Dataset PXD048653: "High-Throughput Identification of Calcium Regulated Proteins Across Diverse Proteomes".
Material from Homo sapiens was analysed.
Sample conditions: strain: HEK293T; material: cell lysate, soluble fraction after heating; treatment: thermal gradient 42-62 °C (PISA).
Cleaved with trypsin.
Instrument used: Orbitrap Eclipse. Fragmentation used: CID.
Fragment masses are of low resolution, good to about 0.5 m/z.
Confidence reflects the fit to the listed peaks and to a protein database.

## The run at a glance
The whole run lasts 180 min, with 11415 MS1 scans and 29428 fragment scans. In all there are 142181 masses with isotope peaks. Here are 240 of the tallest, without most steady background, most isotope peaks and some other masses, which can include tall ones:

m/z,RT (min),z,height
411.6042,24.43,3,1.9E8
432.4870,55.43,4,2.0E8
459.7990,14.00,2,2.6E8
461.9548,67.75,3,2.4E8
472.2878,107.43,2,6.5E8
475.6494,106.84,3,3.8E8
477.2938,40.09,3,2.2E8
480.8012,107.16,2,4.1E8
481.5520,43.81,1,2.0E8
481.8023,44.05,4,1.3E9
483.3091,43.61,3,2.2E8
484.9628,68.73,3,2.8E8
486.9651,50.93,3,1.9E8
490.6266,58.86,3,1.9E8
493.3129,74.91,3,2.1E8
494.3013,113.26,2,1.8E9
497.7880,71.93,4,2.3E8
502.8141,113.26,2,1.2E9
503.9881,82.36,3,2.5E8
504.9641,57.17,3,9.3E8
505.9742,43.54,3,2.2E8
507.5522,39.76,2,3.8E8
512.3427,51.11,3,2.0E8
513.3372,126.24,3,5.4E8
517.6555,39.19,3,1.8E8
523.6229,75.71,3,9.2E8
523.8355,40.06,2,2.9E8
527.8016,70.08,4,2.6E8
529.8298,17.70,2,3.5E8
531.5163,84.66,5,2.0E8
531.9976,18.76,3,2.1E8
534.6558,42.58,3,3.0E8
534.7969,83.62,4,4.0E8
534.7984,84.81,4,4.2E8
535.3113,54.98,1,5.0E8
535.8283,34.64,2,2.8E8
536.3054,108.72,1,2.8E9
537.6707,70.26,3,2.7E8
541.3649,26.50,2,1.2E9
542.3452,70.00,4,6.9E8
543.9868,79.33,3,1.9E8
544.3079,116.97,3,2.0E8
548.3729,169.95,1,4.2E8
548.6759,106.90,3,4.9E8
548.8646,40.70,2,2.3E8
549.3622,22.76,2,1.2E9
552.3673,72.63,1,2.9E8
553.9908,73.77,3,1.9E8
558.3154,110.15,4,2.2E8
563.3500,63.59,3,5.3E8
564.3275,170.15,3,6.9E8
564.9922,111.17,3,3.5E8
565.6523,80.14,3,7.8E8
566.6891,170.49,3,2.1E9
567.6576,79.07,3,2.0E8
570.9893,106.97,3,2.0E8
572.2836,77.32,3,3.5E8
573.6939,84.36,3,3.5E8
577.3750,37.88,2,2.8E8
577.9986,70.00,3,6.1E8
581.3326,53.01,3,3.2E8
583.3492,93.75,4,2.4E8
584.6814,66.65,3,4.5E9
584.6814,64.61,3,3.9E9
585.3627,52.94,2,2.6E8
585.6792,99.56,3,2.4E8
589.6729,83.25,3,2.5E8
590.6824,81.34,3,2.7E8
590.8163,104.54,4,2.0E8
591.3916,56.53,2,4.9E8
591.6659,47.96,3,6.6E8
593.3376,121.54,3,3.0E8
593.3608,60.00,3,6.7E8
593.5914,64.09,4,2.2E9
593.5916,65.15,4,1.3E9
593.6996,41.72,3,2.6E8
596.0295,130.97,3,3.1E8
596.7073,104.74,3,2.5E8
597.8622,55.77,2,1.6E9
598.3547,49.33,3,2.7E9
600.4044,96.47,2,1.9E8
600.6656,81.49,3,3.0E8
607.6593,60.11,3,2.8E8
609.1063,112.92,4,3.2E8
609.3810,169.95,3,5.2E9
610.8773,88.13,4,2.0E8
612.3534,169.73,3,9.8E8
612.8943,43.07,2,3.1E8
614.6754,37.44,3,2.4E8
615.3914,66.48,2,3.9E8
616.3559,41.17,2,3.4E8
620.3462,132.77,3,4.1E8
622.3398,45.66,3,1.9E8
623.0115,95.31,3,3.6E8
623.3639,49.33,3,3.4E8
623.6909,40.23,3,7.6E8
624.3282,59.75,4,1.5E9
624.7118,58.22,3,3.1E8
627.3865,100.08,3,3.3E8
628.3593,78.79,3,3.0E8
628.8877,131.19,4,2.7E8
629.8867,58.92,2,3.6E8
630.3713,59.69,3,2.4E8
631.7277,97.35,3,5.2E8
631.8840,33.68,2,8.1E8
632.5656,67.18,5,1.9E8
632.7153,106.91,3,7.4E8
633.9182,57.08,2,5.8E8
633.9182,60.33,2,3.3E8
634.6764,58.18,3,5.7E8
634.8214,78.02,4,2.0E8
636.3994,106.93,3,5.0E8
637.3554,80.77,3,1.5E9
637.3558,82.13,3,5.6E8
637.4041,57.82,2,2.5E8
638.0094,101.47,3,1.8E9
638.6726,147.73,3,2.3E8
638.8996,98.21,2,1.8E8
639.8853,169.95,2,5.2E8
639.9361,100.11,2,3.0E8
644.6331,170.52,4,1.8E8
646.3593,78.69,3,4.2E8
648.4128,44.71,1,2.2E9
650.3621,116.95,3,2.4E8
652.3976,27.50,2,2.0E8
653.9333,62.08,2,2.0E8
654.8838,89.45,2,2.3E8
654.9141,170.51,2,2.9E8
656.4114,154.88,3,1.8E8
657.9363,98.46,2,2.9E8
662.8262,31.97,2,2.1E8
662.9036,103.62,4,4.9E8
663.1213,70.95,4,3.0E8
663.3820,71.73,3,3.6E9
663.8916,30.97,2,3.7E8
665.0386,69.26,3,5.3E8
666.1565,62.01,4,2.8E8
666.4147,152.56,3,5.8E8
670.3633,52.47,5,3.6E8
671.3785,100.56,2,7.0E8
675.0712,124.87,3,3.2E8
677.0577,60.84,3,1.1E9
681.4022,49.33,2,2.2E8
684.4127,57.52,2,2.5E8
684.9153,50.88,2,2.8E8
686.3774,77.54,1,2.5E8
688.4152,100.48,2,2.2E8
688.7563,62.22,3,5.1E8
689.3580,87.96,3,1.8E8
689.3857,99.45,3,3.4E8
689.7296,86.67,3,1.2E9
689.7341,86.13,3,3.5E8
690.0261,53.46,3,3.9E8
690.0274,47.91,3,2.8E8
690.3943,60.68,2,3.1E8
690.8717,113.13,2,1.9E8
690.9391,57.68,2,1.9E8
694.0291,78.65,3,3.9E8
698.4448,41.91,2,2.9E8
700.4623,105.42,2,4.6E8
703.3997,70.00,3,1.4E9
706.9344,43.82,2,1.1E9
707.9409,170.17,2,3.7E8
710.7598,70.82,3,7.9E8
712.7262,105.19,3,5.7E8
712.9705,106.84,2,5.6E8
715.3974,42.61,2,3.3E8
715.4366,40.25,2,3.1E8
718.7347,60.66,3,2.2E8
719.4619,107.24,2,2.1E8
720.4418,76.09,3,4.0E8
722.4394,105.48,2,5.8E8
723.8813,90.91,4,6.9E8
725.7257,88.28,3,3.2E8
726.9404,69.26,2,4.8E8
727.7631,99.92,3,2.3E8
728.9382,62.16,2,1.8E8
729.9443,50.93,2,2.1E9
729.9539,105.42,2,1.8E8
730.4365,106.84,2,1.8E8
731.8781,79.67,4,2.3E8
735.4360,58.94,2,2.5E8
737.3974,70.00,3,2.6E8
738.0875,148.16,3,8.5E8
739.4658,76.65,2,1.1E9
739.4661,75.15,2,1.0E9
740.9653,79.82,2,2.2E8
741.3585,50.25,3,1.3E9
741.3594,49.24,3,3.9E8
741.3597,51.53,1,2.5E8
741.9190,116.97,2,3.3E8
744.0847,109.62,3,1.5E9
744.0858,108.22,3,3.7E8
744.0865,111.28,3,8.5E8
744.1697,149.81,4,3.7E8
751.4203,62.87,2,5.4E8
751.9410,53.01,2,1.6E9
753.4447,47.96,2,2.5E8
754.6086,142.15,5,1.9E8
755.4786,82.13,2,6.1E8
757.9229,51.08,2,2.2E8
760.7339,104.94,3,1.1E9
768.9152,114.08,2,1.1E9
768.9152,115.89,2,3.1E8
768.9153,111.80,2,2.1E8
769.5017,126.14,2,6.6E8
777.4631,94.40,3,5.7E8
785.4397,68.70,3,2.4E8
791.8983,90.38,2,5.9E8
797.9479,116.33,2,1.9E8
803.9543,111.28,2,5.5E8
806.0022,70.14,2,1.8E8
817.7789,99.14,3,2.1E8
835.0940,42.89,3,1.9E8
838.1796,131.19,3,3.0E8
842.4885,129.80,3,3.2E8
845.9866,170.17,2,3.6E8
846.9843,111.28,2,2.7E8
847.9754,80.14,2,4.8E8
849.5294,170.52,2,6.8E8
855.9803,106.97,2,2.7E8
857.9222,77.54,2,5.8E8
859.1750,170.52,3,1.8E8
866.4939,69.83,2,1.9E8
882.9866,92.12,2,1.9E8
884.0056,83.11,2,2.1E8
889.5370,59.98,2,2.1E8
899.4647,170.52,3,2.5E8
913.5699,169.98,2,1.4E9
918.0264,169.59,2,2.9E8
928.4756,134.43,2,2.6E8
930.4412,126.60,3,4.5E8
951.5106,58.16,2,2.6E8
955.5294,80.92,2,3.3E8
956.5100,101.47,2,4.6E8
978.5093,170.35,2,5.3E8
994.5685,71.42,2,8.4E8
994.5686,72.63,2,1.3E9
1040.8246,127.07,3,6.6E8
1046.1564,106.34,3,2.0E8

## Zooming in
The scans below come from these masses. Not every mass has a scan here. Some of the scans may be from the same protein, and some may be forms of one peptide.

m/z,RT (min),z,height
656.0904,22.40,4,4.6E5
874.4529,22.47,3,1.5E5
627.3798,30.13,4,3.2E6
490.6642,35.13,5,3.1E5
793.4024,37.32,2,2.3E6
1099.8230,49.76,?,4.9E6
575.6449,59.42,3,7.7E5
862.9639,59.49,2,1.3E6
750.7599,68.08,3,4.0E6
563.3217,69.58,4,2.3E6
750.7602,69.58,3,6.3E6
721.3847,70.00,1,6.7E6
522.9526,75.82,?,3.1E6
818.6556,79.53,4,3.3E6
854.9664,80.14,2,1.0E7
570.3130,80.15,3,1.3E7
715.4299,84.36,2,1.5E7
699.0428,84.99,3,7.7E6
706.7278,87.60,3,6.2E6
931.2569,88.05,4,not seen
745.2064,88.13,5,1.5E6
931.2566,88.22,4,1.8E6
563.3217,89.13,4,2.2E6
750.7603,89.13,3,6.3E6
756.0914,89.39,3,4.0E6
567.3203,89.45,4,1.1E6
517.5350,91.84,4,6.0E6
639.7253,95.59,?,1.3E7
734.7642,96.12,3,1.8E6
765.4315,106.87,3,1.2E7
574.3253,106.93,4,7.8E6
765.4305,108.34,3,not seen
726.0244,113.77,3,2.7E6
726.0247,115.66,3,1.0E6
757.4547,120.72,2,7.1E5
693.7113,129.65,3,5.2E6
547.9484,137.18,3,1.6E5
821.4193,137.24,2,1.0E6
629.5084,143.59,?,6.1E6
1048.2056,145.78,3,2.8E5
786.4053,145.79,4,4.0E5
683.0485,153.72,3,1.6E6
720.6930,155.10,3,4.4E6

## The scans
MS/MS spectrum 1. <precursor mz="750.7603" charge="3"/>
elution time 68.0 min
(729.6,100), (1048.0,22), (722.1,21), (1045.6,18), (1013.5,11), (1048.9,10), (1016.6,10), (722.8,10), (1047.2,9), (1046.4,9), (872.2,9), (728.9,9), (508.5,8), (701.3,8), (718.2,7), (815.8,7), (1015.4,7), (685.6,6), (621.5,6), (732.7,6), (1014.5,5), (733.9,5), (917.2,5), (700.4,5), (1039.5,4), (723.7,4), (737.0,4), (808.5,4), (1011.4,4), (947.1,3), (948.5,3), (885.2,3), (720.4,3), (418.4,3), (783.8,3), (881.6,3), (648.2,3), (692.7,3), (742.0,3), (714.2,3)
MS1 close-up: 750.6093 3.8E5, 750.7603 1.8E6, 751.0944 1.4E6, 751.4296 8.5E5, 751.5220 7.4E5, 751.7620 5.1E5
Likeliest peptide: (+304.21)-LM(+15.99)QDK(+304.21)EEMIGK(+304.21)
Probability: 0.85
Other candidates: anything else 0.15
Fragment matches: 418.4 -> b1+, 508.5 -> y2+, 621.5 -> y3+, 685.6 -> b6++, 722.1 -> y7++, 808.5 -> b4+, 872.2 -> b9++, 881.6 -> y5+, 917.2 -> y10++

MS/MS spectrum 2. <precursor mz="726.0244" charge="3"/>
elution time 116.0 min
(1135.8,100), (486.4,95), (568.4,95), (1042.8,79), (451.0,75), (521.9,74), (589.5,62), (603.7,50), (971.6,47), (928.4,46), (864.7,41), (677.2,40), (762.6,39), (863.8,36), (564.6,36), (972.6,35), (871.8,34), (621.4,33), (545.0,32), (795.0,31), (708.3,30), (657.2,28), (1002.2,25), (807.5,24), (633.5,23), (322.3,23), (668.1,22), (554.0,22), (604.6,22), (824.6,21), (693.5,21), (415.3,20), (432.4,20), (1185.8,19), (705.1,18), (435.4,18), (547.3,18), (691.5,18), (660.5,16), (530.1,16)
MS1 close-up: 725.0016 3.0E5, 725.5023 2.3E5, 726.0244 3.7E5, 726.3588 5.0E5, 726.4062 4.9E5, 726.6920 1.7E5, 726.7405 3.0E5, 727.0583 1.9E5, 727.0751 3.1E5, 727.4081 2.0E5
Likeliest peptide: (+304.21)-GEISATQDVM(+15.99)MEEIFR
Probability: 0.98
Fragment matches: 322.3 -> y2+, 432.4 -> b6++, 435.4 -> y3+, 486.4 -> y7++, 545.0 -> b8-H2O++, 547.3 -> y4-NH3+, 554.0 -> b8++, 564.6 -> y4+, 603.7 -> b9++, 657.2 -> y10++, 668.1 -> b10-H2O++, 677.2 -> b10++, 691.5 -> b4+, 693.5 -> y5+, 708.3 -> y11++, 762.6 -> b5+, 824.6 -> y6+, 863.8 -> b6+, 871.8 -> b13++, 971.6 -> y7+, 972.6 -> y7+ 13C, 1185.8 -> y9+

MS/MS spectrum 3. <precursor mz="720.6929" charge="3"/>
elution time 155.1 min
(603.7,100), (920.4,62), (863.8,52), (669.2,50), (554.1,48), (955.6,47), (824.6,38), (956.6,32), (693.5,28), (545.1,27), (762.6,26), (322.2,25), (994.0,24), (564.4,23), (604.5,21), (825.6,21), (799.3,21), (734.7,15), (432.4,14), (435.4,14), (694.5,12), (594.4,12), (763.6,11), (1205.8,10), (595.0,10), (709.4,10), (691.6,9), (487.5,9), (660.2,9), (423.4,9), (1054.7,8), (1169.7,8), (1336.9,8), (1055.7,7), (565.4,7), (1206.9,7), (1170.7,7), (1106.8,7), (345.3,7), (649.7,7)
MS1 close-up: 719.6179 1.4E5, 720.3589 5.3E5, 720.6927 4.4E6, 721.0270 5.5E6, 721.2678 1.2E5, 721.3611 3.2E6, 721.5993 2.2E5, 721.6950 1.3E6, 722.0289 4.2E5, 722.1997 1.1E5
Against scan 2, this peptide measures about 15.99 Da lighter. The peaks in common include that scan's b6++, b8++, b9++, y2+, y3+, y4+, y5+ and y6+. Moved by the same mass, divided by the ion's charge: scan 2's b10++ to 669.2, b13++ to 863.8, y7+ to 955.6, y9+ to 1169.7, y10++ to 649.7.
Likeliest peptide: (+304.21)-GEISATQDVMMEEIFR
Probability: 0.99
Fragment matches: 322.2 -> y2+, 432.4 -> b6++, 435.4 -> y3+, 545.1 -> b8-H2O++, 554.1 -> b8++, 564.4 -> y4+, 565.4 -> y4+ 13C, 594.4 -> b9-H2O++, 603.7 -> b9++, 649.7 -> y10++, 660.2 -> b10-H2O++, 669.2 -> b10++, 691.6 -> b4+, 693.5 -> y5+, 694.5 -> y5+ 13C, 734.7 -> b11++, 762.6 -> b5+, 763.6 -> b5+ 13C, 799.3 -> b12++, 824.6 -> y6+, 825.6 -> y6+ 13C, 863.8 -> b13++, 920.4 -> b14++, 955.6 -> y7+, 956.6 -> y7+ 13C, 1054.7 -> y8+, 1106.8 -> b8+, 1169.7 -> y9+, 1205.8 -> b9+, 1206.9 -> b9+ 13C, 1336.9 -> b10+

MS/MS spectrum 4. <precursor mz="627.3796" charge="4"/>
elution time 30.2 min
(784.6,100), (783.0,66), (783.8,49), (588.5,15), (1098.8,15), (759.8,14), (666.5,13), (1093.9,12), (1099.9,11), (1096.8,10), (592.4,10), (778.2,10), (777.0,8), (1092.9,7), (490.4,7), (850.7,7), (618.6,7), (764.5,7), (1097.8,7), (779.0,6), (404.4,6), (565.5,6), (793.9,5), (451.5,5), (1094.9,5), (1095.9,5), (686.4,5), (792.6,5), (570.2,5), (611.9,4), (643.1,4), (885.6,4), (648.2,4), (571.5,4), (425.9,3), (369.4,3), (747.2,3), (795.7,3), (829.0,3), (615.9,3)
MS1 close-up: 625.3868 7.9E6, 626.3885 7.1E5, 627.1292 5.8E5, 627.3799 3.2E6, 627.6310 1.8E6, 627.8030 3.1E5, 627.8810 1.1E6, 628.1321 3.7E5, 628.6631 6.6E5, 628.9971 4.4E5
Likeliest peptide: (+304.21)-K(+304.21)LENEGK(+304.21)TENK(+304.21)
Probability: 0.99
Fragment matches: 369.4 -> b1++, 451.5 -> y1+, 565.5 -> y2+, 611.9 -> b5++, 643.1 -> y6++, 764.5 -> y8++, 795.7 -> y4+, 850.7 -> b2+, 885.6 -> y10++, 1093.9 -> b4+, 1094.9 -> b4+ 13C

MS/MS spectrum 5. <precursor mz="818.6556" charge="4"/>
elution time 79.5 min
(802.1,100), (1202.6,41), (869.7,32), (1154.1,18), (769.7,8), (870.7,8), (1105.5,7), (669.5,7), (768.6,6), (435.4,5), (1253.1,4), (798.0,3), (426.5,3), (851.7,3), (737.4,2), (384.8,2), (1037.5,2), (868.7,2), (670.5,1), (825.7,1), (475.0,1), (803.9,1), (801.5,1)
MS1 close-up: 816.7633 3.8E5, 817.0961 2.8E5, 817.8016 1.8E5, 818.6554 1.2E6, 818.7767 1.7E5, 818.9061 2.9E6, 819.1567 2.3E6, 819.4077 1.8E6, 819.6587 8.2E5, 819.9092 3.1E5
Likeliest peptide: (+304.21)-SYNVTPPPIEESHPYYQEIYNDRR
Probability: 0.90
Fragment matches: 384.8 -> b4++, 435.4 -> b5++, 669.5 -> b3+, 670.5 -> b3+ 13C, 737.4 -> y17+++, 768.6 -> b4+, 769.7 -> y18+++, 802.1 -> y19+++, 851.7 -> b5-H2O+, 869.7 -> b5+, 870.7 -> b5+ 13C, 1105.5 -> y17++, 1253.1 -> y20++

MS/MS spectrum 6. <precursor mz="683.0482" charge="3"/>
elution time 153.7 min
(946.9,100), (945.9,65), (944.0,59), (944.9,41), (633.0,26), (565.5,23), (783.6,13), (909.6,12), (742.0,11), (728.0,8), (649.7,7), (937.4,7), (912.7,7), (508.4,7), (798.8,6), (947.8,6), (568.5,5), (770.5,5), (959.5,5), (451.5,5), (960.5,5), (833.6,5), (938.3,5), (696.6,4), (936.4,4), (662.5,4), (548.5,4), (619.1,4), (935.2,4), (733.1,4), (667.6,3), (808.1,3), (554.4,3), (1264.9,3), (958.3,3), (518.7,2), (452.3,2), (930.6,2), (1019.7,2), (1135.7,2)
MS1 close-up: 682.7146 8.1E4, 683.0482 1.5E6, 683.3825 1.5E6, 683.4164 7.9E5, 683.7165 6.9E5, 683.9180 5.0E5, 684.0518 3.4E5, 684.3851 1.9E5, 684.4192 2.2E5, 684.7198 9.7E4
Likeliest peptide: (+304.21)-FLREWVESMGGK(+304.21)
Probability: 0.99
Fragment matches: 451.5 -> y1+, 508.4 -> y2+, 565.5 -> y3+ or b2+, 568.5 -> b6++, 633.0 -> b7++, 696.6 -> y4+, 742.0 -> y10++ or b9++, 770.5 -> b10++, 783.6 -> y5+, 833.6 -> b4-NH3+, 912.7 -> y6+, 1019.7 -> b5-NH3+, 1135.7 -> b6+, 1264.9 -> b7+

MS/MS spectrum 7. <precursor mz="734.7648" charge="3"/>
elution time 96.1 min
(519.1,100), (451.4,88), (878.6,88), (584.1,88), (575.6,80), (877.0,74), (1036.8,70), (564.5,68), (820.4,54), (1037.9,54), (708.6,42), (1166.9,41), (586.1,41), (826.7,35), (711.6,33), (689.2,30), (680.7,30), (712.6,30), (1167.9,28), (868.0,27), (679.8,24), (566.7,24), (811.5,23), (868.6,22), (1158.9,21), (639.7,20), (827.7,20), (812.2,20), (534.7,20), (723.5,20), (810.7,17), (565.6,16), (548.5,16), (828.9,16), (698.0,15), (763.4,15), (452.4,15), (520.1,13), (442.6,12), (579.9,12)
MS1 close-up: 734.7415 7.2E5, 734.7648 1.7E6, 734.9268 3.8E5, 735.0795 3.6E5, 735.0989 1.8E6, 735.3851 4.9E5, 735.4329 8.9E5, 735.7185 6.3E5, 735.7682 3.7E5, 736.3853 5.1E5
Likeliest peptide: K(+304.21)TLYNNQPIDFLK(+304.21)
Probability: 0.85
Other candidates: (+304.21)-KTLYNNQPIDFLK(+304.21) 0.05
Fragment matches (first sequence): 451.4 -> y1+, 452.4 -> y1+ 13C, 519.1 -> y6++, 564.5 -> y2+, 565.6 -> y2+ 13C, 584.1 -> b7++, 689.2 -> b9++, 711.6 -> y3+, 810.7 -> b4+, 820.4 -> b11++, 826.7 -> y4+, 827.7 -> y4+ 13C, 1036.8 -> y6+, 1037.9 -> y6+ 13C, 1166.9 -> b7+, 1167.9 -> b7+ 13C

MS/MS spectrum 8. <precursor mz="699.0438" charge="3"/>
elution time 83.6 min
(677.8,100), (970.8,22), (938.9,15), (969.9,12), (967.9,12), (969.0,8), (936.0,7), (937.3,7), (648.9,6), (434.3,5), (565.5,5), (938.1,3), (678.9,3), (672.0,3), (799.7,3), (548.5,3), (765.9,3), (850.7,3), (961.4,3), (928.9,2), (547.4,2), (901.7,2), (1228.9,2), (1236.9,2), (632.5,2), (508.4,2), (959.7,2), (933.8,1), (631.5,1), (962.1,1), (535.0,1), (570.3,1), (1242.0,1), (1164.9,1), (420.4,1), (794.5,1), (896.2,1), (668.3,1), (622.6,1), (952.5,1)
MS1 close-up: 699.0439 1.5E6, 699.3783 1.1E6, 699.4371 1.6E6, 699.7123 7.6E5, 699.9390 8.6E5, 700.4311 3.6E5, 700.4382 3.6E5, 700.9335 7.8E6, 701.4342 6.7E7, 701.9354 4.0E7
Likeliest peptide: (+304.21)-FLREW(+31.99)VESM(+15.99)GGK(+304.21)
Probability: 0.35
Other candidates: anything else 0.65
Fragment matches: 648.9 -> b7++, 799.7 -> y5+, 850.7 -> b4+

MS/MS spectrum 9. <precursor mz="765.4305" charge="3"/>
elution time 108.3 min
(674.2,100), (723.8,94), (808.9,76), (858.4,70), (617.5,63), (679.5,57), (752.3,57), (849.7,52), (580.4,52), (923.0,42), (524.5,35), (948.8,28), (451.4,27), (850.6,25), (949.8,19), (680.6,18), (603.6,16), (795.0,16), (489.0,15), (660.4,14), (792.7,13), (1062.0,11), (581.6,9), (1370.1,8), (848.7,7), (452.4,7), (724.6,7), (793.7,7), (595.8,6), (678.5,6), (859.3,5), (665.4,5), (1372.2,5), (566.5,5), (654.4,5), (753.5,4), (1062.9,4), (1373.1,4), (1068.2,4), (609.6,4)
Likeliest peptide: (+304.21)-YGEGHQAWIVGIVEK(+304.21)
Probability: 0.99
Fragment matches: 451.4 -> y1+, 452.4 -> y1+ 13C, 489.0 -> b6++, 524.5 -> b7++, 580.4 -> y2+, 581.6 -> y2+ 13C, 617.5 -> b8++, 654.4 -> b3+, 660.4 -> y9++, 674.2 -> b9++, 679.5 -> y3+, 680.6 -> y3+ 13C, 723.8 -> b10++, 752.3 -> b11++, 792.7 -> y4+, 793.7 -> y4+ 13C, 808.9 -> b12++, 848.7 -> b5+, 849.7 -> y5+, 850.6 -> y5+ 13C, 858.4 -> b13++, 923.0 -> b14++, 948.8 -> y6+, 949.8 -> y6+ 13C, 1062.0 -> y7+, 1062.9 -> y7+ 13C

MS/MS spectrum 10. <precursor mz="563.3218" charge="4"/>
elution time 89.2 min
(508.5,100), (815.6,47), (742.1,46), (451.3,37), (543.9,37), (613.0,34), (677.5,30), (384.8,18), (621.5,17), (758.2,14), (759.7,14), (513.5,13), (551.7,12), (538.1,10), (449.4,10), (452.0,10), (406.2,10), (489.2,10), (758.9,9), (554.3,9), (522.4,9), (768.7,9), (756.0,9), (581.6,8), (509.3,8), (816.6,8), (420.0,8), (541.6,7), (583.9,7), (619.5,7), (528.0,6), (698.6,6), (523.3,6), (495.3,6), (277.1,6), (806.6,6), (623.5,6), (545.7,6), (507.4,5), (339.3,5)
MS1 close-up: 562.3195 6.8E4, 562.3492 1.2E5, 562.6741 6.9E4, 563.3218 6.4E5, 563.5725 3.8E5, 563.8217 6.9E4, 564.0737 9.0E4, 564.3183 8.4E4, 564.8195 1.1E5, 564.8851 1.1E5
Likeliest peptide: (+304.21)-LMQDK(+304.21)EEM(+15.99)IGK(+304.21)
Probability: 0.99
Fragment matches: 384.8 -> y4++, 449.4 -> y5++, 451.3 -> y1+, 508.5 -> y2+, 613.0 -> b5++, 621.5 -> y3+, 677.5 -> b3+ or b6++, 742.1 -> b7++, 768.7 -> y4+, 806.6 -> b8-H2O++, 815.6 -> b8++

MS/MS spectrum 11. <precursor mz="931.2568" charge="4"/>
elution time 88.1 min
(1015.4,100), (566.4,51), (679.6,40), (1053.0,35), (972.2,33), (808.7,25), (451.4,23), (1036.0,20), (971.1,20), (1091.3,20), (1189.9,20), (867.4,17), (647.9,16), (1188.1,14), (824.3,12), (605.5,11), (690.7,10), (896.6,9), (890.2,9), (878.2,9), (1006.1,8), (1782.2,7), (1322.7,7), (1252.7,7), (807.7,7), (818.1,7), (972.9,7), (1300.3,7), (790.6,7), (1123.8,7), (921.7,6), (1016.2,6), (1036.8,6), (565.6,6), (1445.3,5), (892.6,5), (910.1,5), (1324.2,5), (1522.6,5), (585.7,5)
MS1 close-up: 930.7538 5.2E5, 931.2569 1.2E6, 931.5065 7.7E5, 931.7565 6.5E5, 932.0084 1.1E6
Likeliest peptide: (+304.21)-K(+304.21)VEEDLK(+304.21)ADEPSSEESDLEIDK(+304.21)
Probability: 0.99
Fragment matches: 451.4 -> y1+, 566.4 -> y2+, 605.5 -> b5++, 679.6 -> y3+, 790.6 -> y4-H2O+, 808.7 -> a2+ or y4+, 818.1 -> y12-H2O++, 824.3 -> b14+++, 867.4 -> b15+++, 878.2 -> b7++, 896.6 -> b16+++, 921.7 -> y5+, 971.1 -> b9++, 972.2 -> b18+++, 1015.4 -> b19+++, 1036.0 -> b10++, 1053.0 -> b20+++, 1091.3 -> b21+++, 1123.8 -> y7+, 1252.7 -> y8+, 1300.3 -> b15++, 1522.6 -> b19++

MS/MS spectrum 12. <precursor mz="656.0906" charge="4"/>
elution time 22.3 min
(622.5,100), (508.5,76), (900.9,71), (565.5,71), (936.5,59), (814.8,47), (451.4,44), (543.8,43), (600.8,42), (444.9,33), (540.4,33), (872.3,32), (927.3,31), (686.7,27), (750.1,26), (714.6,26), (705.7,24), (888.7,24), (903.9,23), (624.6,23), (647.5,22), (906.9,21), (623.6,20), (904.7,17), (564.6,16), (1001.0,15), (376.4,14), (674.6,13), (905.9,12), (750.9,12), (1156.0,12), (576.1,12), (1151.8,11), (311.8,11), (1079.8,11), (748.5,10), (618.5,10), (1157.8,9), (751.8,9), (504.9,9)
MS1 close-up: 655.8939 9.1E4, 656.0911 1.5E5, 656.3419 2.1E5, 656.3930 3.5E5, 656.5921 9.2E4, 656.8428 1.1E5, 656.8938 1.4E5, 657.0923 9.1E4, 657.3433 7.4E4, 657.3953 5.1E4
Likeliest peptide: (+304.21)-LQQQQRPEDAEDGAEGGGK(+304.21)
Probability: 0.99
Fragment matches: 311.8 -> y4++, 376.4 -> y5++, 451.4 -> y1+, 508.5 -> y2+, 543.8 -> b6++, 565.5 -> y3+, 622.5 -> y4+, 623.6 -> y4+ 13C, 674.6 -> b3+, 705.7 -> b9-H2O++, 714.6 -> b9++, 750.1 -> b10++, 814.8 -> b11++, 872.3 -> b12++, 900.9 -> b13++, 927.3 -> b14-H2O++

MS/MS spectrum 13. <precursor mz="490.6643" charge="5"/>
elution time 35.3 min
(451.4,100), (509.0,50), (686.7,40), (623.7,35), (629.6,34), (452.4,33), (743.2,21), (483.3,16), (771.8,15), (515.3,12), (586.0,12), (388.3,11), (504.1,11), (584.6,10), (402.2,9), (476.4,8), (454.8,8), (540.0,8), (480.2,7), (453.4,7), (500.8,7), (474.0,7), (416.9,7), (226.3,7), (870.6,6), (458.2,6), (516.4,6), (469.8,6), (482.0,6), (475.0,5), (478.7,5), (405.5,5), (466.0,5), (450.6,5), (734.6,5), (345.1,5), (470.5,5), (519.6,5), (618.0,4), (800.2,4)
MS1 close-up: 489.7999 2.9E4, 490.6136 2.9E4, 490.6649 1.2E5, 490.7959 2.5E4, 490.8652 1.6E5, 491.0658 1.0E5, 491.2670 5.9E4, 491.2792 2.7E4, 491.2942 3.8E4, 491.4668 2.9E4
Likeliest peptide: (+304.21)-RQQDPSPGSNLGGGDDLK(+304.21)
Probability: 0.99
Fragment matches: 226.3 -> y1++, 416.9 -> b4++, 451.4 -> y1+, 452.4 -> y1+ 13C, 454.8 -> y6++, 483.3 -> y7++, 509.0 -> b6++, 540.0 -> y8++, 586.0 -> b8++, 629.6 -> b9++, 686.7 -> b10++, 743.2 -> b11++, 771.8 -> b12++

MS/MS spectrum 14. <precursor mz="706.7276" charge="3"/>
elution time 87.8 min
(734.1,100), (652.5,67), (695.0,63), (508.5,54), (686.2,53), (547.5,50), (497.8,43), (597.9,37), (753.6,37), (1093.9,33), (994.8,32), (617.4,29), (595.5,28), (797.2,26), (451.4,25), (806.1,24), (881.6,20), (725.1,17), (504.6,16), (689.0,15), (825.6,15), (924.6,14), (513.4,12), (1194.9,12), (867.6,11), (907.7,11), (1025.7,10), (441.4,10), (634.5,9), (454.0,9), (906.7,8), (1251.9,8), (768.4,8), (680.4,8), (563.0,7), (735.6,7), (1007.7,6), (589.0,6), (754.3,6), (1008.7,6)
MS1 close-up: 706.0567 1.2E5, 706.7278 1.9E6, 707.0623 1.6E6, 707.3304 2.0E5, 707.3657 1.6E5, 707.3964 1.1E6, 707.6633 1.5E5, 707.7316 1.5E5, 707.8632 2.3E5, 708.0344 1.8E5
Likeliest peptide: (+304.21)-DNSFLIVTGNTGSGK(+304.21)
Probability: 0.99
Fragment matches: 441.4 -> b5++, 451.4 -> y1+, 454.0 -> y7-H2O++, 504.6 -> y8-H2O++, 508.5 -> y2+, 513.4 -> y8++, 547.5 -> b7++, 563.0 -> y9++, 589.0 -> b8-H2O++, 595.5 -> y3+, 597.9 -> b8++, 617.4 -> b9-H2O++, 634.5 -> y4-H2O+, 652.5 -> y4+, 725.1 -> b11-H2O++, 734.1 -> b11++, 735.6 -> y5-H2O+, 753.6 -> y5+, 768.4 -> b4+, 797.2 -> b13-H2O++, 806.1 -> b13++, 825.6 -> b14-H2O++, 867.6 -> y6+, 881.6 -> b5+, 924.6 -> y7+, 994.8 -> b6+, 1007.7 -> y8-H2O+, 1025.7 -> y8+, 1093.9 -> b7+, 1194.9 -> b8+, 1251.9 -> b9+

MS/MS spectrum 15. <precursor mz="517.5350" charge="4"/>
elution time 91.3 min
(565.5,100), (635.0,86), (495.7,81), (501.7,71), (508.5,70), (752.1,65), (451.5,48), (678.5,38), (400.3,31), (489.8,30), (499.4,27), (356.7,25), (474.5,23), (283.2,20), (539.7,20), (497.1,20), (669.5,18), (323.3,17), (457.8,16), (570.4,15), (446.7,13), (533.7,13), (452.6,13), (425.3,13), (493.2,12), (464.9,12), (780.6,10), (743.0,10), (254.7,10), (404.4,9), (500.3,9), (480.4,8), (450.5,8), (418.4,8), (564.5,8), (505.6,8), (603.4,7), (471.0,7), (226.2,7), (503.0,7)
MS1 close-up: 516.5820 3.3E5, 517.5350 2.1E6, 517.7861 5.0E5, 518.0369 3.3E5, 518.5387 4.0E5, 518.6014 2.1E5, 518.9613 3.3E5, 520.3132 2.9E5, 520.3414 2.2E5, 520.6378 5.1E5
Against scan 6, the neutral mass is about 19.99 Da heavier. The peaks in common include scan 6's y1+ and y2+. Shifted by that mass, divided by the ion's charge: scan 6's b10++ to 780.6.
Likeliest peptide: (+304.21)-FLREW(+3.99)VESM(+15.99)GGK(+304.21)
Probability: 0.80
Other candidates: anything else 0.20
Fragment matches: 226.2 -> y1++, 400.3 -> y5++, 451.5 -> y1+, 452.6 -> y1+ 13C, 464.9 -> y6++, 505.6 -> y7-H2O++, 508.5 -> y2+, 539.7 -> y11+++, 565.5 -> y3+ or b2+, 570.4 -> b6++, 635.0 -> b7++, 669.5 -> b8-H2O++, 678.5 -> b8++, 743.0 -> b9-H2O++ or y10-H2O++, 752.1 -> y10++ or b9++, 780.6 -> b10++

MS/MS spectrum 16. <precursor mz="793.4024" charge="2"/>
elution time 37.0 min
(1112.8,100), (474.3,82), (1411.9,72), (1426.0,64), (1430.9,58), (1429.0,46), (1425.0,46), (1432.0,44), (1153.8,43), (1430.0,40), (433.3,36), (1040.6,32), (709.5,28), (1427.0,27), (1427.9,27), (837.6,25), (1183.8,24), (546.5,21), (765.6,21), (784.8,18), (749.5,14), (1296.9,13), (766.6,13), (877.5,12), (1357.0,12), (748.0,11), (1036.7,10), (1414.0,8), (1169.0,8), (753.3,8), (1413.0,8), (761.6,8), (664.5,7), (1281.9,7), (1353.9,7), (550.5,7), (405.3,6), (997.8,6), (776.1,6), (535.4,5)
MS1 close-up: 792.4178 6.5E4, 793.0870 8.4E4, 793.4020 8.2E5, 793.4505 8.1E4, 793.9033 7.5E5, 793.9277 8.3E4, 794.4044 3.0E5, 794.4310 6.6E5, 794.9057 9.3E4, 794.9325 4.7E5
Likeliest peptide: (+304.21)-QLYQC(+57.02)DAIDR
Probability: 0.99
Fragment matches: 405.3 -> a1+, 433.3 -> b1+, 474.3 -> y4+, 546.5 -> b2+, 709.5 -> b3+, 749.5 -> y6+, 784.8 -> precursor-H2O++, 837.6 -> b4+, 877.5 -> y7+, 997.8 -> b5+, 1040.6 -> y8+, 1112.8 -> b6+, 1153.8 -> y9+, 1183.8 -> b7+, 1296.9 -> b8+, 1411.9 -> b9+, 1413.0 -> b9+ 13C

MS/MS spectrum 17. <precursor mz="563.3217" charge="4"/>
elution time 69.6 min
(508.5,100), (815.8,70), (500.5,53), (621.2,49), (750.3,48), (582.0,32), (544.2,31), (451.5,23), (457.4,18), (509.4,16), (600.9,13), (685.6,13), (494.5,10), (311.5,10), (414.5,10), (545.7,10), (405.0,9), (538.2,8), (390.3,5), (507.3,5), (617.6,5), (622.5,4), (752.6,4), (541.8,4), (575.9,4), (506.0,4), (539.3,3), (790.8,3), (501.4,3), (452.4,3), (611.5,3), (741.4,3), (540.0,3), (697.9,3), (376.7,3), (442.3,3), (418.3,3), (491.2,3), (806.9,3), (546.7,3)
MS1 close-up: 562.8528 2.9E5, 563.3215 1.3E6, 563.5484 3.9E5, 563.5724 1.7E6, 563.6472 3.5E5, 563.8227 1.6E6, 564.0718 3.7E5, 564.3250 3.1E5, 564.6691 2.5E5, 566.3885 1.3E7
Same precursor as scan 10, but 20 min earlier. A modification may sit on another residue here, which would move the fragments between the two sites. Shared peaks include scan 10's b8++, y1+ and y2+.
Likeliest peptide: (+304.21)-LM(+15.99)QDK(+304.21)EEMIGK(+304.21)
Probability: 0.99
Fragment matches: 311.5 -> y3++, 405.0 -> b4++, 418.3 -> b1+, 451.5 -> y1+, 452.4 -> y1+ 13C, 506.0 -> y6++, 508.5 -> y2+, 509.4 -> y2+ 13C, 621.2 -> b5++, 685.6 -> b6++, 750.3 -> b7++, 752.6 -> y4+, 815.8 -> b8++

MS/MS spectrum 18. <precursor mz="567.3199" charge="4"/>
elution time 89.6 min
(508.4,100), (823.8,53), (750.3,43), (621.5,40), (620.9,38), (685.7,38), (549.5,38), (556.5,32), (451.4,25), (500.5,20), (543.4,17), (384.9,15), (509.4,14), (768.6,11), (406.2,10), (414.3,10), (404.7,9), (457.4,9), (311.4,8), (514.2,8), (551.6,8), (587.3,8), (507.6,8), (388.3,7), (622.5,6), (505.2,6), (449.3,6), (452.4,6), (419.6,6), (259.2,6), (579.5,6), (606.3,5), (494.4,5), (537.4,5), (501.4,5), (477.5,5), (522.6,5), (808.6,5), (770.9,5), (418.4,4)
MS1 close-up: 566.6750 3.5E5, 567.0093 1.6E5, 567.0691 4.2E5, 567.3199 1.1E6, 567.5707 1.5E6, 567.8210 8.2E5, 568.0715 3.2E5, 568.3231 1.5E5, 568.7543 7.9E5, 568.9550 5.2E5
Compared with scan 1, this peptide measures about 15.99 Da heavier. Shared peaks include that scan's b1+, b4+, b6++, y2+ and y3+.
Likeliest peptide: (+304.21)-LM(+15.99)QDK(+304.21)EEM(+15.99)IGK(+304.21)
Probability: 0.99
Fragment matches: 311.4 -> y3++, 384.9 -> y4++, 418.4 -> b1+, 449.3 -> y5++, 451.4 -> y1+, 452.4 -> y1+ 13C, 508.4 -> y2+, 509.4 -> y2+ 13C, 514.2 -> y6++, 537.4 -> a2+, 620.9 -> b5++, 621.5 -> y3+, 622.5 -> y3+ 13C, 685.7 -> b6++, 750.3 -> b7++, 768.6 -> y4+, 808.6 -> b4+, 823.8 -> b8++

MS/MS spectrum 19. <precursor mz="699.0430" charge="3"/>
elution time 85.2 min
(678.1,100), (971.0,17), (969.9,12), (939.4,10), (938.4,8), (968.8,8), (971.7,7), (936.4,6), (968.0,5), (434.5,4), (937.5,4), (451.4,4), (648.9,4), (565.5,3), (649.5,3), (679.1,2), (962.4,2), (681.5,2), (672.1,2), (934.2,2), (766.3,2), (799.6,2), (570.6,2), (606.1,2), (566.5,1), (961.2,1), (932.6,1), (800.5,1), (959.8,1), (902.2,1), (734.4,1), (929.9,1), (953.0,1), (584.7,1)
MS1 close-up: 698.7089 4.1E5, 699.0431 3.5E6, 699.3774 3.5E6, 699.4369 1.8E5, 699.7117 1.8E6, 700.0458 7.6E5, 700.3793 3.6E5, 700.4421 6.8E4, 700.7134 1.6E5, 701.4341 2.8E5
Likeliest peptide: (+304.21)-FLREW(+31.99)VESM(+15.99)GGK(+304.21)
Probability: 0.35
Other candidates: anything else 0.65
Fragment matches: 434.5 -> y1-NH3+, 451.4 -> y1+, 648.9 -> b7++

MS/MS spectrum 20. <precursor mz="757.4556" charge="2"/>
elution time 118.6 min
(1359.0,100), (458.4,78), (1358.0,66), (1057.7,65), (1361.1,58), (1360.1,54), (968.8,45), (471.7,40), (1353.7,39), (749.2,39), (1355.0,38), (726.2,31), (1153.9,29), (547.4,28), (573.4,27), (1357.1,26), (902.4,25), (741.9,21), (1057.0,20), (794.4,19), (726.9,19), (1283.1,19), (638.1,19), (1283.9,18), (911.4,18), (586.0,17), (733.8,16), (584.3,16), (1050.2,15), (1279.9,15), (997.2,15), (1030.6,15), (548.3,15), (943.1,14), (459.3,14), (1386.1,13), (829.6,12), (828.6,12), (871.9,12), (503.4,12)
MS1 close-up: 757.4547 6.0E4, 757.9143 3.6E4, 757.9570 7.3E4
Likeliest peptide: (+304.21)-GANPLAIDLLGR
Probability: 0.90
Fragment matches: 458.4 -> y4+, 459.3 -> y4+ 13C, 547.4 -> b3+, 573.4 -> y5+, 828.6 -> b6+

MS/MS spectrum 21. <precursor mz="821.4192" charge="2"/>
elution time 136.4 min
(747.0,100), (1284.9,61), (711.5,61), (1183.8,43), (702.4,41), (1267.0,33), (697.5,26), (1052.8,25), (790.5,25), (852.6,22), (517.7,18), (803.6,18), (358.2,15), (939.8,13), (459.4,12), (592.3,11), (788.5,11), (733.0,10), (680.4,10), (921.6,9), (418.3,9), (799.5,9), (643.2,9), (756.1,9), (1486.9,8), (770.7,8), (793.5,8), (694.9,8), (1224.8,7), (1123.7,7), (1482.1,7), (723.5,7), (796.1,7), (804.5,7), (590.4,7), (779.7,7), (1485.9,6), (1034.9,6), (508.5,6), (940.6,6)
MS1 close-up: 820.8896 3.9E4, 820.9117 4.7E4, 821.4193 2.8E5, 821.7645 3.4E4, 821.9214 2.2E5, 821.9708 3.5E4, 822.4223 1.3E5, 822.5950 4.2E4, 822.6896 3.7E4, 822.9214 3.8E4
Likeliest peptide: (+304.21)-LTFGESLMTHAM
Probability: 0.99
Fragment matches: 358.2 -> y3+, 418.3 -> b1+, 459.4 -> y4+, 590.4 -> y5+, 711.5 -> b10++, 723.5 -> b4+, 747.0 -> b11++, 790.5 -> y7+, 852.6 -> b5+, 921.6 -> b6-H2O+, 939.8 -> b6+, 940.6 -> b6+ 13C, 1034.9 -> b7-H2O+, 1052.8 -> b7+, 1123.7 -> y10+, 1183.8 -> b8+, 1224.8 -> y11+, 1267.0 -> b9-H2O+, 1284.9 -> b9+

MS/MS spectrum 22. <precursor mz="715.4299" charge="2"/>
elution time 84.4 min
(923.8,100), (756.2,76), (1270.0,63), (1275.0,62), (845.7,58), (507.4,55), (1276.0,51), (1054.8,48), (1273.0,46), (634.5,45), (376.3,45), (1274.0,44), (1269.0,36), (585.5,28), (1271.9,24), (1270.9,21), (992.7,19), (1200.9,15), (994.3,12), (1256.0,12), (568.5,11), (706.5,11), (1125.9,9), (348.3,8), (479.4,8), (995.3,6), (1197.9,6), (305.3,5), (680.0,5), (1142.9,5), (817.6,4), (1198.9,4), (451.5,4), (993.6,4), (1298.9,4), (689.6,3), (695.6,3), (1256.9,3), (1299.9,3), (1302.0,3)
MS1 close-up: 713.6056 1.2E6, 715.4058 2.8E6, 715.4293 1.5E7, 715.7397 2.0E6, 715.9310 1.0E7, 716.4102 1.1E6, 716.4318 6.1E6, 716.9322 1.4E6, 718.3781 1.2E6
Likeliest peptide: (+304.21)-AMPLQPSILR
Probability: 0.99
Fragment matches: 348.3 -> a1+, 376.3 -> b1+, 479.4 -> a2+, 507.4 -> b2+, 568.5 -> y5-NH3+, 585.5 -> y5+, 689.6 -> a4+, 695.6 -> y6-H2O+, 706.5 -> precursor-H2O++, 817.6 -> a5+, 845.7 -> b5+, 923.8 -> y8+, 1054.8 -> y9+, 1125.9 -> b8-NH3+, 1142.9 -> b8+, 1256.0 -> b9+, 1256.9 -> b9+ 13C

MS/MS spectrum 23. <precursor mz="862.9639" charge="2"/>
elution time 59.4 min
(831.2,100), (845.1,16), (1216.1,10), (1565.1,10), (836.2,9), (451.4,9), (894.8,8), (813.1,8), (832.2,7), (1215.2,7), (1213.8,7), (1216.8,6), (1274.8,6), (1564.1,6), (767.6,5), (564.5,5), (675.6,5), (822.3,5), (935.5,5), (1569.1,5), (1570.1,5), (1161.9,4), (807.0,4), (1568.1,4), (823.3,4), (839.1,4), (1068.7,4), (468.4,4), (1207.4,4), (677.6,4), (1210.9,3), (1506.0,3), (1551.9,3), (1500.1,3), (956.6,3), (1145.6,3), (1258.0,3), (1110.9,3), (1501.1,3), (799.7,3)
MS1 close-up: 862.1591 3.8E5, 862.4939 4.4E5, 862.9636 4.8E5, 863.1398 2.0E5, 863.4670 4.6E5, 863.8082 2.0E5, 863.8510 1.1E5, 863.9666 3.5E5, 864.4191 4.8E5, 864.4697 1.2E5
Likeliest peptide: (+304.21)-YM(+15.99)TDGC(+57.02)LLK(+304.21)
Probability: 0.99
Fragment matches: 451.4 -> y1+, 468.4 -> b1+, 564.5 -> y2+, 677.6 -> y3+, 831.2 -> b4+, 832.2 -> b4+ 13C, 894.8 -> y5+, 1110.9 -> y7+, 1161.9 -> b7+, 1274.8 -> b8+

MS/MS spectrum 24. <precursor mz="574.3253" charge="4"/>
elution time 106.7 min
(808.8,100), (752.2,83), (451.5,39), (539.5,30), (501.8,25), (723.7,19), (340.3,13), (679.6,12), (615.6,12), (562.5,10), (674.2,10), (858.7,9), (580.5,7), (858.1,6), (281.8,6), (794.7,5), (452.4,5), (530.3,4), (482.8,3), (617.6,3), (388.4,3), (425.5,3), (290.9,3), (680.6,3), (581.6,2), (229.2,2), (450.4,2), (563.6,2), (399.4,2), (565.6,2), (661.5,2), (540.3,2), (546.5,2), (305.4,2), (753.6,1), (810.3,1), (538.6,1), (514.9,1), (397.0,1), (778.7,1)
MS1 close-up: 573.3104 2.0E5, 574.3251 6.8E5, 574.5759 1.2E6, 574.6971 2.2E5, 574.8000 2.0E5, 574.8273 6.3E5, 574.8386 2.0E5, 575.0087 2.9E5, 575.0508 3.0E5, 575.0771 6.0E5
The same neutral mass as scan 9, in a different charge state, but 2 min earlier. Recurring here: that scan's b9++, b10++, b11++, b12++, b13++, y1+, y2+ and y3+.
Likeliest peptide: (+304.21)-YGEGHQAWIVGIVEK(+304.21)
Probability: 0.99
Fragment matches: 290.9 -> y2++, 340.3 -> y3++, 451.5 -> y1+, 452.4 -> y1+ 13C, 562.5 -> y2-H2O+, 563.6 -> y2-H2O+ 13C, 580.5 -> y2+, 581.6 -> y2+ 13C, 615.6 -> y8-H2O++, 617.6 -> b8++, 674.2 -> b9++, 679.6 -> y3+, 680.6 -> y3+ 13C, 723.7 -> b10++, 752.2 -> b11++, 808.8 -> b12++, 858.1 -> b13++

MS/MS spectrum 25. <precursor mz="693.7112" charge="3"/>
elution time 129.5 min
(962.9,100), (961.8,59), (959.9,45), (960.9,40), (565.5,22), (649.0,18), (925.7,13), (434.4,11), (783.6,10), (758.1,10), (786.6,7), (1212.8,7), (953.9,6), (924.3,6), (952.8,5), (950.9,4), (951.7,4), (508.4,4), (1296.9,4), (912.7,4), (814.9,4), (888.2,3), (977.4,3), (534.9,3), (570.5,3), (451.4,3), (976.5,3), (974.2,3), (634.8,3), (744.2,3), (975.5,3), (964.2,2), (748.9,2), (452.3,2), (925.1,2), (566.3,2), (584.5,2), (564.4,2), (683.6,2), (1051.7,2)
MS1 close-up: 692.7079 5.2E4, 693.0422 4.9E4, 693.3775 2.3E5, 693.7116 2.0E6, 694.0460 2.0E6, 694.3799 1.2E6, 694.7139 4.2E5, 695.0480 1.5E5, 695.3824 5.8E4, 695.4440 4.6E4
Compared with scan 6, this peptide measures about 31.99 Da heavier. Shared peaks include that scan's y1+, y2+, y5+ and y6+. Shifted by that mass, divided by the ion's charge: scan 6's b6++ to 584.5, b7+ to 1296.9, b7++ to 649.0, b10++ to 786.6.
Likeliest peptide: (+304.21)-FLREW(+31.99)VESMGGK(+304.21)
Probability: 0.80
Other candidates: anything else 0.20
Fragment matches: 434.4 -> y1-NH3+, 451.4 -> y1+, 508.4 -> y2+, 534.9 -> b5++, 565.5 -> y3+ or b2+, 584.5 -> b6++, 649.0 -> b7++, 758.1 -> y10++ or b9++, 783.6 -> y5+, 786.6 -> b10++, 912.7 -> y6+, 1296.9 -> b7+

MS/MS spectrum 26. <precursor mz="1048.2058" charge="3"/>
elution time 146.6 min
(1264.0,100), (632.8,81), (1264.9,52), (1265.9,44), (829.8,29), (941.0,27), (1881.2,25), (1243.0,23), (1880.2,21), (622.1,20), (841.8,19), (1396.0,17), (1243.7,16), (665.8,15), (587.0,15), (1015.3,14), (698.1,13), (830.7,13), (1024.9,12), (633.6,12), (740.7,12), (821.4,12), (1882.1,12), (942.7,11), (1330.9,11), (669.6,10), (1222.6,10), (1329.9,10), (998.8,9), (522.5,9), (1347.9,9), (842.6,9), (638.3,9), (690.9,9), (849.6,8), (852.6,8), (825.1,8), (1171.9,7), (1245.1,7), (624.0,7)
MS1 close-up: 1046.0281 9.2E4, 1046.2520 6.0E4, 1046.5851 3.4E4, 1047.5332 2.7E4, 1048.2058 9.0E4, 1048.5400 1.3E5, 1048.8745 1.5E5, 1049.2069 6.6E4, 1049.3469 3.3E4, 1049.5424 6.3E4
Likeliest peptide: (+304.21)-PNSNQVNLASC(+57.02)C(+57.02)VMPPDLTAFAK(+304.21)
Probability: 0.90
Fragment matches: 522.5 -> y2+, 622.1 -> b9++, 632.8 -> y9++, 665.8 -> b10++, 669.6 -> y3+, 698.1 -> y10++, 740.7 -> y4+, 825.1 -> b12++, 841.8 -> y5+, 1171.9 -> b8+, 1243.0 -> b9+, 1264.0 -> y9+, 1264.9 -> y9+ 13C, 1329.9 -> b10+, 1880.2 -> b14+, 1881.2 -> b14+ 13C

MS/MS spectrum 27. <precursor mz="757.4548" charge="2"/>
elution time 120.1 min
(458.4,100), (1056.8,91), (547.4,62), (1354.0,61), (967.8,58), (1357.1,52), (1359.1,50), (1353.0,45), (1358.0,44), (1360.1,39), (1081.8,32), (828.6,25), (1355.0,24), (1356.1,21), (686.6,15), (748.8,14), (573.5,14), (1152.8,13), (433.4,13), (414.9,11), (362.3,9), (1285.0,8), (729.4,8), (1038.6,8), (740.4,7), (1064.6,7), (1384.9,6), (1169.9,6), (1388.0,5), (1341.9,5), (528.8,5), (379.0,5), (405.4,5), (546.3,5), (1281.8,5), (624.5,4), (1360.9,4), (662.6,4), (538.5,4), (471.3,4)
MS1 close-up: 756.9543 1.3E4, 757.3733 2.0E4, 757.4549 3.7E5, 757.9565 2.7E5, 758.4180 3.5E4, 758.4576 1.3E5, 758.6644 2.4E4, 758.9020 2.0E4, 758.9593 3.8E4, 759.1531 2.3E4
The same precursor as scan 20, but 2 min later. Shared peaks include scan 20's b3+, b6+, y4+ and y5+.
Likeliest peptide: (+304.21)-GANPLAIDLLGR
Probability: 0.99
Fragment matches: 362.3 -> b1+, 405.4 -> a2+, 433.4 -> b2+, 458.4 -> y4+, 547.4 -> b3+, 573.5 -> y5+, 686.6 -> y6+, 729.4 -> a5+, 748.8 -> precursor-H2O++, 828.6 -> b6+, 967.8 -> y9+, 1038.6 -> b8-H2O+, 1056.8 -> b8+, 1081.8 -> y10+, 1152.8 -> y11+, 1169.9 -> b9+

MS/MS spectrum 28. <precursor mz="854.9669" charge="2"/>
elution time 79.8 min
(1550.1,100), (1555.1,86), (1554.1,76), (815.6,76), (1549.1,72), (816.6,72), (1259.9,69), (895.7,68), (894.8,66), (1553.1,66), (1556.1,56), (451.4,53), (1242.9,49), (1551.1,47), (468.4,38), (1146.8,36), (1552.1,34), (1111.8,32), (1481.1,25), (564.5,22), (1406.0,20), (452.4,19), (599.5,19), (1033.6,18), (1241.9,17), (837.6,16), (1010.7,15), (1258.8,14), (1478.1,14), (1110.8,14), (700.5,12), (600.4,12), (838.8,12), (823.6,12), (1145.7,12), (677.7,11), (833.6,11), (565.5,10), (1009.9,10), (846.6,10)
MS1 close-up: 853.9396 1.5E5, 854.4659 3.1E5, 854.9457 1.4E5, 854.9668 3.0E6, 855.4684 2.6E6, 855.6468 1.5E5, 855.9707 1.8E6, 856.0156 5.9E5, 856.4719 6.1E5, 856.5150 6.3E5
Relative to scan 23, this peptide measures about 15.99 Da lighter. Recurring here: that scan's b1+, y1+, y2+, y3+, y5+ and y7+. Shifted by that mass: that scan's b4+ to 815.6, b7+ to 1145.7, b8+ to 1258.8.
Likeliest peptide: (+304.21)-YMTDGC(+57.02)LLK(+304.21)
Probability: 0.99
Fragment matches: 451.4 -> y1+, 452.4 -> y1+ 13C, 468.4 -> b1+, 564.5 -> y2+, 565.5 -> y2+ 13C, 599.5 -> b2+, 677.7 -> y3+, 700.5 -> b3+, 815.6 -> b4+, 837.6 -> y4+, 894.8 -> y5+, 1009.9 -> y6+, 1110.8 -> y7+, 1145.7 -> b7+, 1241.9 -> y8+, 1258.8 -> b8+

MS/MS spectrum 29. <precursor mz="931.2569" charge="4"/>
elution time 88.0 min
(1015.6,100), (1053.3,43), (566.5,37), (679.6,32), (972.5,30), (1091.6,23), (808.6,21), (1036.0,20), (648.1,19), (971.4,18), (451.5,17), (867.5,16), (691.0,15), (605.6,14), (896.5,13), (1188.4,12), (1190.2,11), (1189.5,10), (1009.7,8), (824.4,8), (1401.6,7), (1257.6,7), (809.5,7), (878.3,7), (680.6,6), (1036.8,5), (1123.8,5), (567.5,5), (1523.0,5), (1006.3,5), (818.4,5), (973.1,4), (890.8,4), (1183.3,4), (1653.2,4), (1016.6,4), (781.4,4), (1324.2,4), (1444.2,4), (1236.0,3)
The same precursor as scan 11 and at about the same time. Recurring here: that scan's b18+++, b19+++, b20+++, b21+++, y1+, y2+, y3+ and y7+.
Likeliest peptide: (+304.21)-K(+304.21)VEEDLK(+304.21)ADEPSSEESDLEIDK(+304.21)
Probability: 0.99
Fragment matches: 451.5 -> y1+, 566.5 -> y2+, 567.5 -> y2+ 13C, 605.6 -> b5++, 679.6 -> y3+, 680.6 -> y3+ 13C, 781.4 -> b13+++, 808.6 -> y4+, 809.5 -> y4+ 13C, 824.4 -> b14+++, 867.5 -> b15+++, 878.3 -> b7++, 896.5 -> b16+++, 971.4 -> b9++, 972.5 -> b18+++, 1015.6 -> b19+++, 1036.0 -> b10++, 1053.3 -> b20+++, 1091.6 -> b21+++, 1123.8 -> y7+, 1236.0 -> b14++, 1257.6 -> y17++, 1401.6 -> b17++, 1444.2 -> y20++

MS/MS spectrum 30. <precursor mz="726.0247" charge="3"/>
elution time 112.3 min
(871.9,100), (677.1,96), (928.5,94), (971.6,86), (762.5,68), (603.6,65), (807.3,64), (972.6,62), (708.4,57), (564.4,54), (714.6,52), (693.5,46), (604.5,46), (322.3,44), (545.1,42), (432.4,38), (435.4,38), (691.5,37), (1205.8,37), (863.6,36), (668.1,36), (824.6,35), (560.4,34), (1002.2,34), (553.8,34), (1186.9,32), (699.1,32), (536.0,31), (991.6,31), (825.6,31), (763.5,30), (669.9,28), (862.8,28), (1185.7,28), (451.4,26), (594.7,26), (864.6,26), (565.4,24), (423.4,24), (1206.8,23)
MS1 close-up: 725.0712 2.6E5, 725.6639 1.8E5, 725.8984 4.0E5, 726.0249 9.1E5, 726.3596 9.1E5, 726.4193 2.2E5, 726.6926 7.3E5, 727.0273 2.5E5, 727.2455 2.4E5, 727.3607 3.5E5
The same precursor as scan 2, but 4 min earlier. Shared peaks include that scan's b10++, y2+, y3+, y4+, y5+, y6+, y7+ and y9+.
Likeliest peptide: (+304.21)-GEISATQDVM(+15.99)MEEIFR
Probability: 0.98
Fragment matches: 322.3 -> y2+, 435.4 -> y3+, 536.0 -> y8++, 545.1 -> b8-H2O++, 553.8 -> b8++, 564.4 -> y4+, 565.4 -> y4+ 13C, 594.7 -> b9-H2O++, 603.6 -> b9++, 668.1 -> b10-H2O++, 677.1 -> b10++, 691.5 -> b4+, 693.5 -> y5+, 762.5 -> b5+, 763.5 -> b5+ 13C, 807.3 -> b12++, 824.6 -> y6+, 862.8 -> b13-H2O++, 863.6 -> b6+, 971.6 -> y7+, 972.6 -> y7+ 13C, 991.6 -> b7+, 1185.7 -> y9+, 1205.8 -> b9+, 1206.8 -> b9+ 13C

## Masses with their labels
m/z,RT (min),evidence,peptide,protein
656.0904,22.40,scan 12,(+304.21)-LQQQQRPEDAEDGAEGGGK(+304.21),NSUN2
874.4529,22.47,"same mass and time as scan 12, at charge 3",(+304.21)-LQQQQRPEDAEDGAEGGGK(+304.21),NSUN2
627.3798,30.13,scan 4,(+304.21)-K(+304.21)LENEGK(+304.21)TENK(+304.21),TCEAL4
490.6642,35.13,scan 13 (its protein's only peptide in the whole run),(+304.21)-RQQDPSPGSNLGGGDDLK(+304.21),CBFB (rests on one peptide)
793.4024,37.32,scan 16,(+304.21)-QLYQC(+57.02)DAIDR,DHX40
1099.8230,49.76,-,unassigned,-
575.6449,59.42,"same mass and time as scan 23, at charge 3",(+304.21)-YM(+15.99)TDGC(+57.02)LLK(+304.21),DHX40
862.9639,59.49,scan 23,(+304.21)-YM(+15.99)TDGC(+57.02)LLK(+304.21),DHX40
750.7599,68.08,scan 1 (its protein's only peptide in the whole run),(+304.21)-LM(+15.99)QDK(+304.21)EEMIGK(+304.21),PAWR (rests on one peptide)
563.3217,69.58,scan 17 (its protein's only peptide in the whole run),(+304.21)-LM(+15.99)QDK(+304.21)EEMIGK(+304.21),PAWR (rests on one peptide)
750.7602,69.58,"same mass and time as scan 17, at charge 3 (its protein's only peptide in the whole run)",(+304.21)-LM(+15.99)QDK(+304.21)EEMIGK(+304.21),PAWR (rests on one peptide)
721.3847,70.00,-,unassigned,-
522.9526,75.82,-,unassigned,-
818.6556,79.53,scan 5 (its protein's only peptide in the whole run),(+304.21)-SYNVTPPPIEESHPYYQEIYNDRR,BPGM (rests on one peptide)
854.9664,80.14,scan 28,(+304.21)-YMTDGC(+57.02)LLK(+304.21),DHX40
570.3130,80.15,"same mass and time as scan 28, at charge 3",(+304.21)-YMTDGC(+57.02)LLK(+304.21),DHX40
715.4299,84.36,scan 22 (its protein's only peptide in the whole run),(+304.21)-AMPLQPSILR,POLD2 (rests on one peptide)
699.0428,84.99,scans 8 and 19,(+304.21)-FLREW(+31.99)VESM(+15.99)GGK(+304.21) (only a guess),"ST13 (or a close relative), if the peptide is right"
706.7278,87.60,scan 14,(+304.21)-DNSFLIVTGNTGSGK(+304.21),DHX40
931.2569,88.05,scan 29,(+304.21)-K(+304.21)VEEDLK(+304.21)ADEPSSEESDLEIDK(+304.21),ST13 (or a close relative)
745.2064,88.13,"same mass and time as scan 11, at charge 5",(+304.21)-K(+304.21)VEEDLK(+304.21)ADEPSSEESDLEIDK(+304.21),ST13 (or a close relative)
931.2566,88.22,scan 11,(+304.21)-K(+304.21)VEEDLK(+304.21)ADEPSSEESDLEIDK(+304.21),ST13 (or a close relative)
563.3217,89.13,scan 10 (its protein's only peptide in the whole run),(+304.21)-LMQDK(+304.21)EEM(+15.99)IGK(+304.21),PAWR (rests on one peptide)
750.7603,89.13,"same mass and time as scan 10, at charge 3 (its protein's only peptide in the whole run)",(+304.21)-LMQDK(+304.21)EEM(+15.99)IGK(+304.21),PAWR (rests on one peptide)
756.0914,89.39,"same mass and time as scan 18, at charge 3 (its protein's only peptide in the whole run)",(+304.21)-LM(+15.99)QDK(+304.21)EEM(+15.99)IGK(+304.21),PAWR (rests on one peptide)
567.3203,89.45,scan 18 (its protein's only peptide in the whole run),(+304.21)-LM(+15.99)QDK(+304.21)EEM(+15.99)IGK(+304.21),PAWR (rests on one peptide)
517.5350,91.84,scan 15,(+304.21)-FLREW(+3.99)VESM(+15.99)GGK(+304.21) (uncertain),"ST13 (or a close relative), if the peptide is right"
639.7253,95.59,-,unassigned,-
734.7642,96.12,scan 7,K(+304.21)TLYNNQPIDFLK(+304.21) (site uncertain),BLMH
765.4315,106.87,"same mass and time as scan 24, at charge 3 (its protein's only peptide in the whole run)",(+304.21)-YGEGHQAWIVGIVEK(+304.21),SEPHS2 (rests on one peptide)
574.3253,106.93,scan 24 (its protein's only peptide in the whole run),(+304.21)-YGEGHQAWIVGIVEK(+304.21),SEPHS2 (rests on one peptide)
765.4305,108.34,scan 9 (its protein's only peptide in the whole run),(+304.21)-YGEGHQAWIVGIVEK(+304.21),SEPHS2 (rests on one peptide)
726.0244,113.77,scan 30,(+304.21)-GEISATQDVM(+15.99)MEEIFR,BLMH
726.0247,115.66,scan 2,(+304.21)-GEISATQDVM(+15.99)MEEIFR,BLMH
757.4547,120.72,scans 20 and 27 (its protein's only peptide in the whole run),(+304.21)-GANPLAIDLLGR,MAPK11 (rests on one peptide)
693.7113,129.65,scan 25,(+304.21)-FLREW(+31.99)VESMGGK(+304.21) (uncertain),"ST13 (or a close relative), if the peptide is right"
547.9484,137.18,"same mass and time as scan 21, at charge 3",(+304.21)-LTFGESLMTHAM,BLMH
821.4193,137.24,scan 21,(+304.21)-LTFGESLMTHAM,BLMH
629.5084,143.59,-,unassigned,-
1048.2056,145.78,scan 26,(+304.21)-PNSNQVNLASC(+57.02)C(+57.02)VMPPDLTAFAK(+304.21),GCLM
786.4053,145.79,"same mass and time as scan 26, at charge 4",(+304.21)-PNSNQVNLASC(+57.02)C(+57.02)VMPPDLTAFAK(+304.21),GCLM
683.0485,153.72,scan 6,(+304.21)-FLREWVESMGGK(+304.21),ST13 (or a close relative)
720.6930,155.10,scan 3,(+304.21)-GEISATQDVMMEEIFR,BLMH

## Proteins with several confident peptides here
- Scans 2, 3, 7, 21 and 30: 3 peptides of Bleomycin hydrolase (BLMH, Q13867). These scans cover residues 203-218, 297-309 and 363-374 of its 455 residues.
- Scans 6, 11 and 29: 2 peptides of Hsc70-interacting protein (ST13, P50502). These scans cover residues 30-41 and 64-85 of its 369 residues. Each could also come from a close relative. Scans 8, 15, 19 and 25 may belong here too.
- Scans 14, 16, 23 and 28: 3 peptides of Probable ATP-dependent RNA helicase DHX40 (DHX40, Q8IX18). These scans cover residues 68-82, 148-156 and 466-475 of its 779 residues.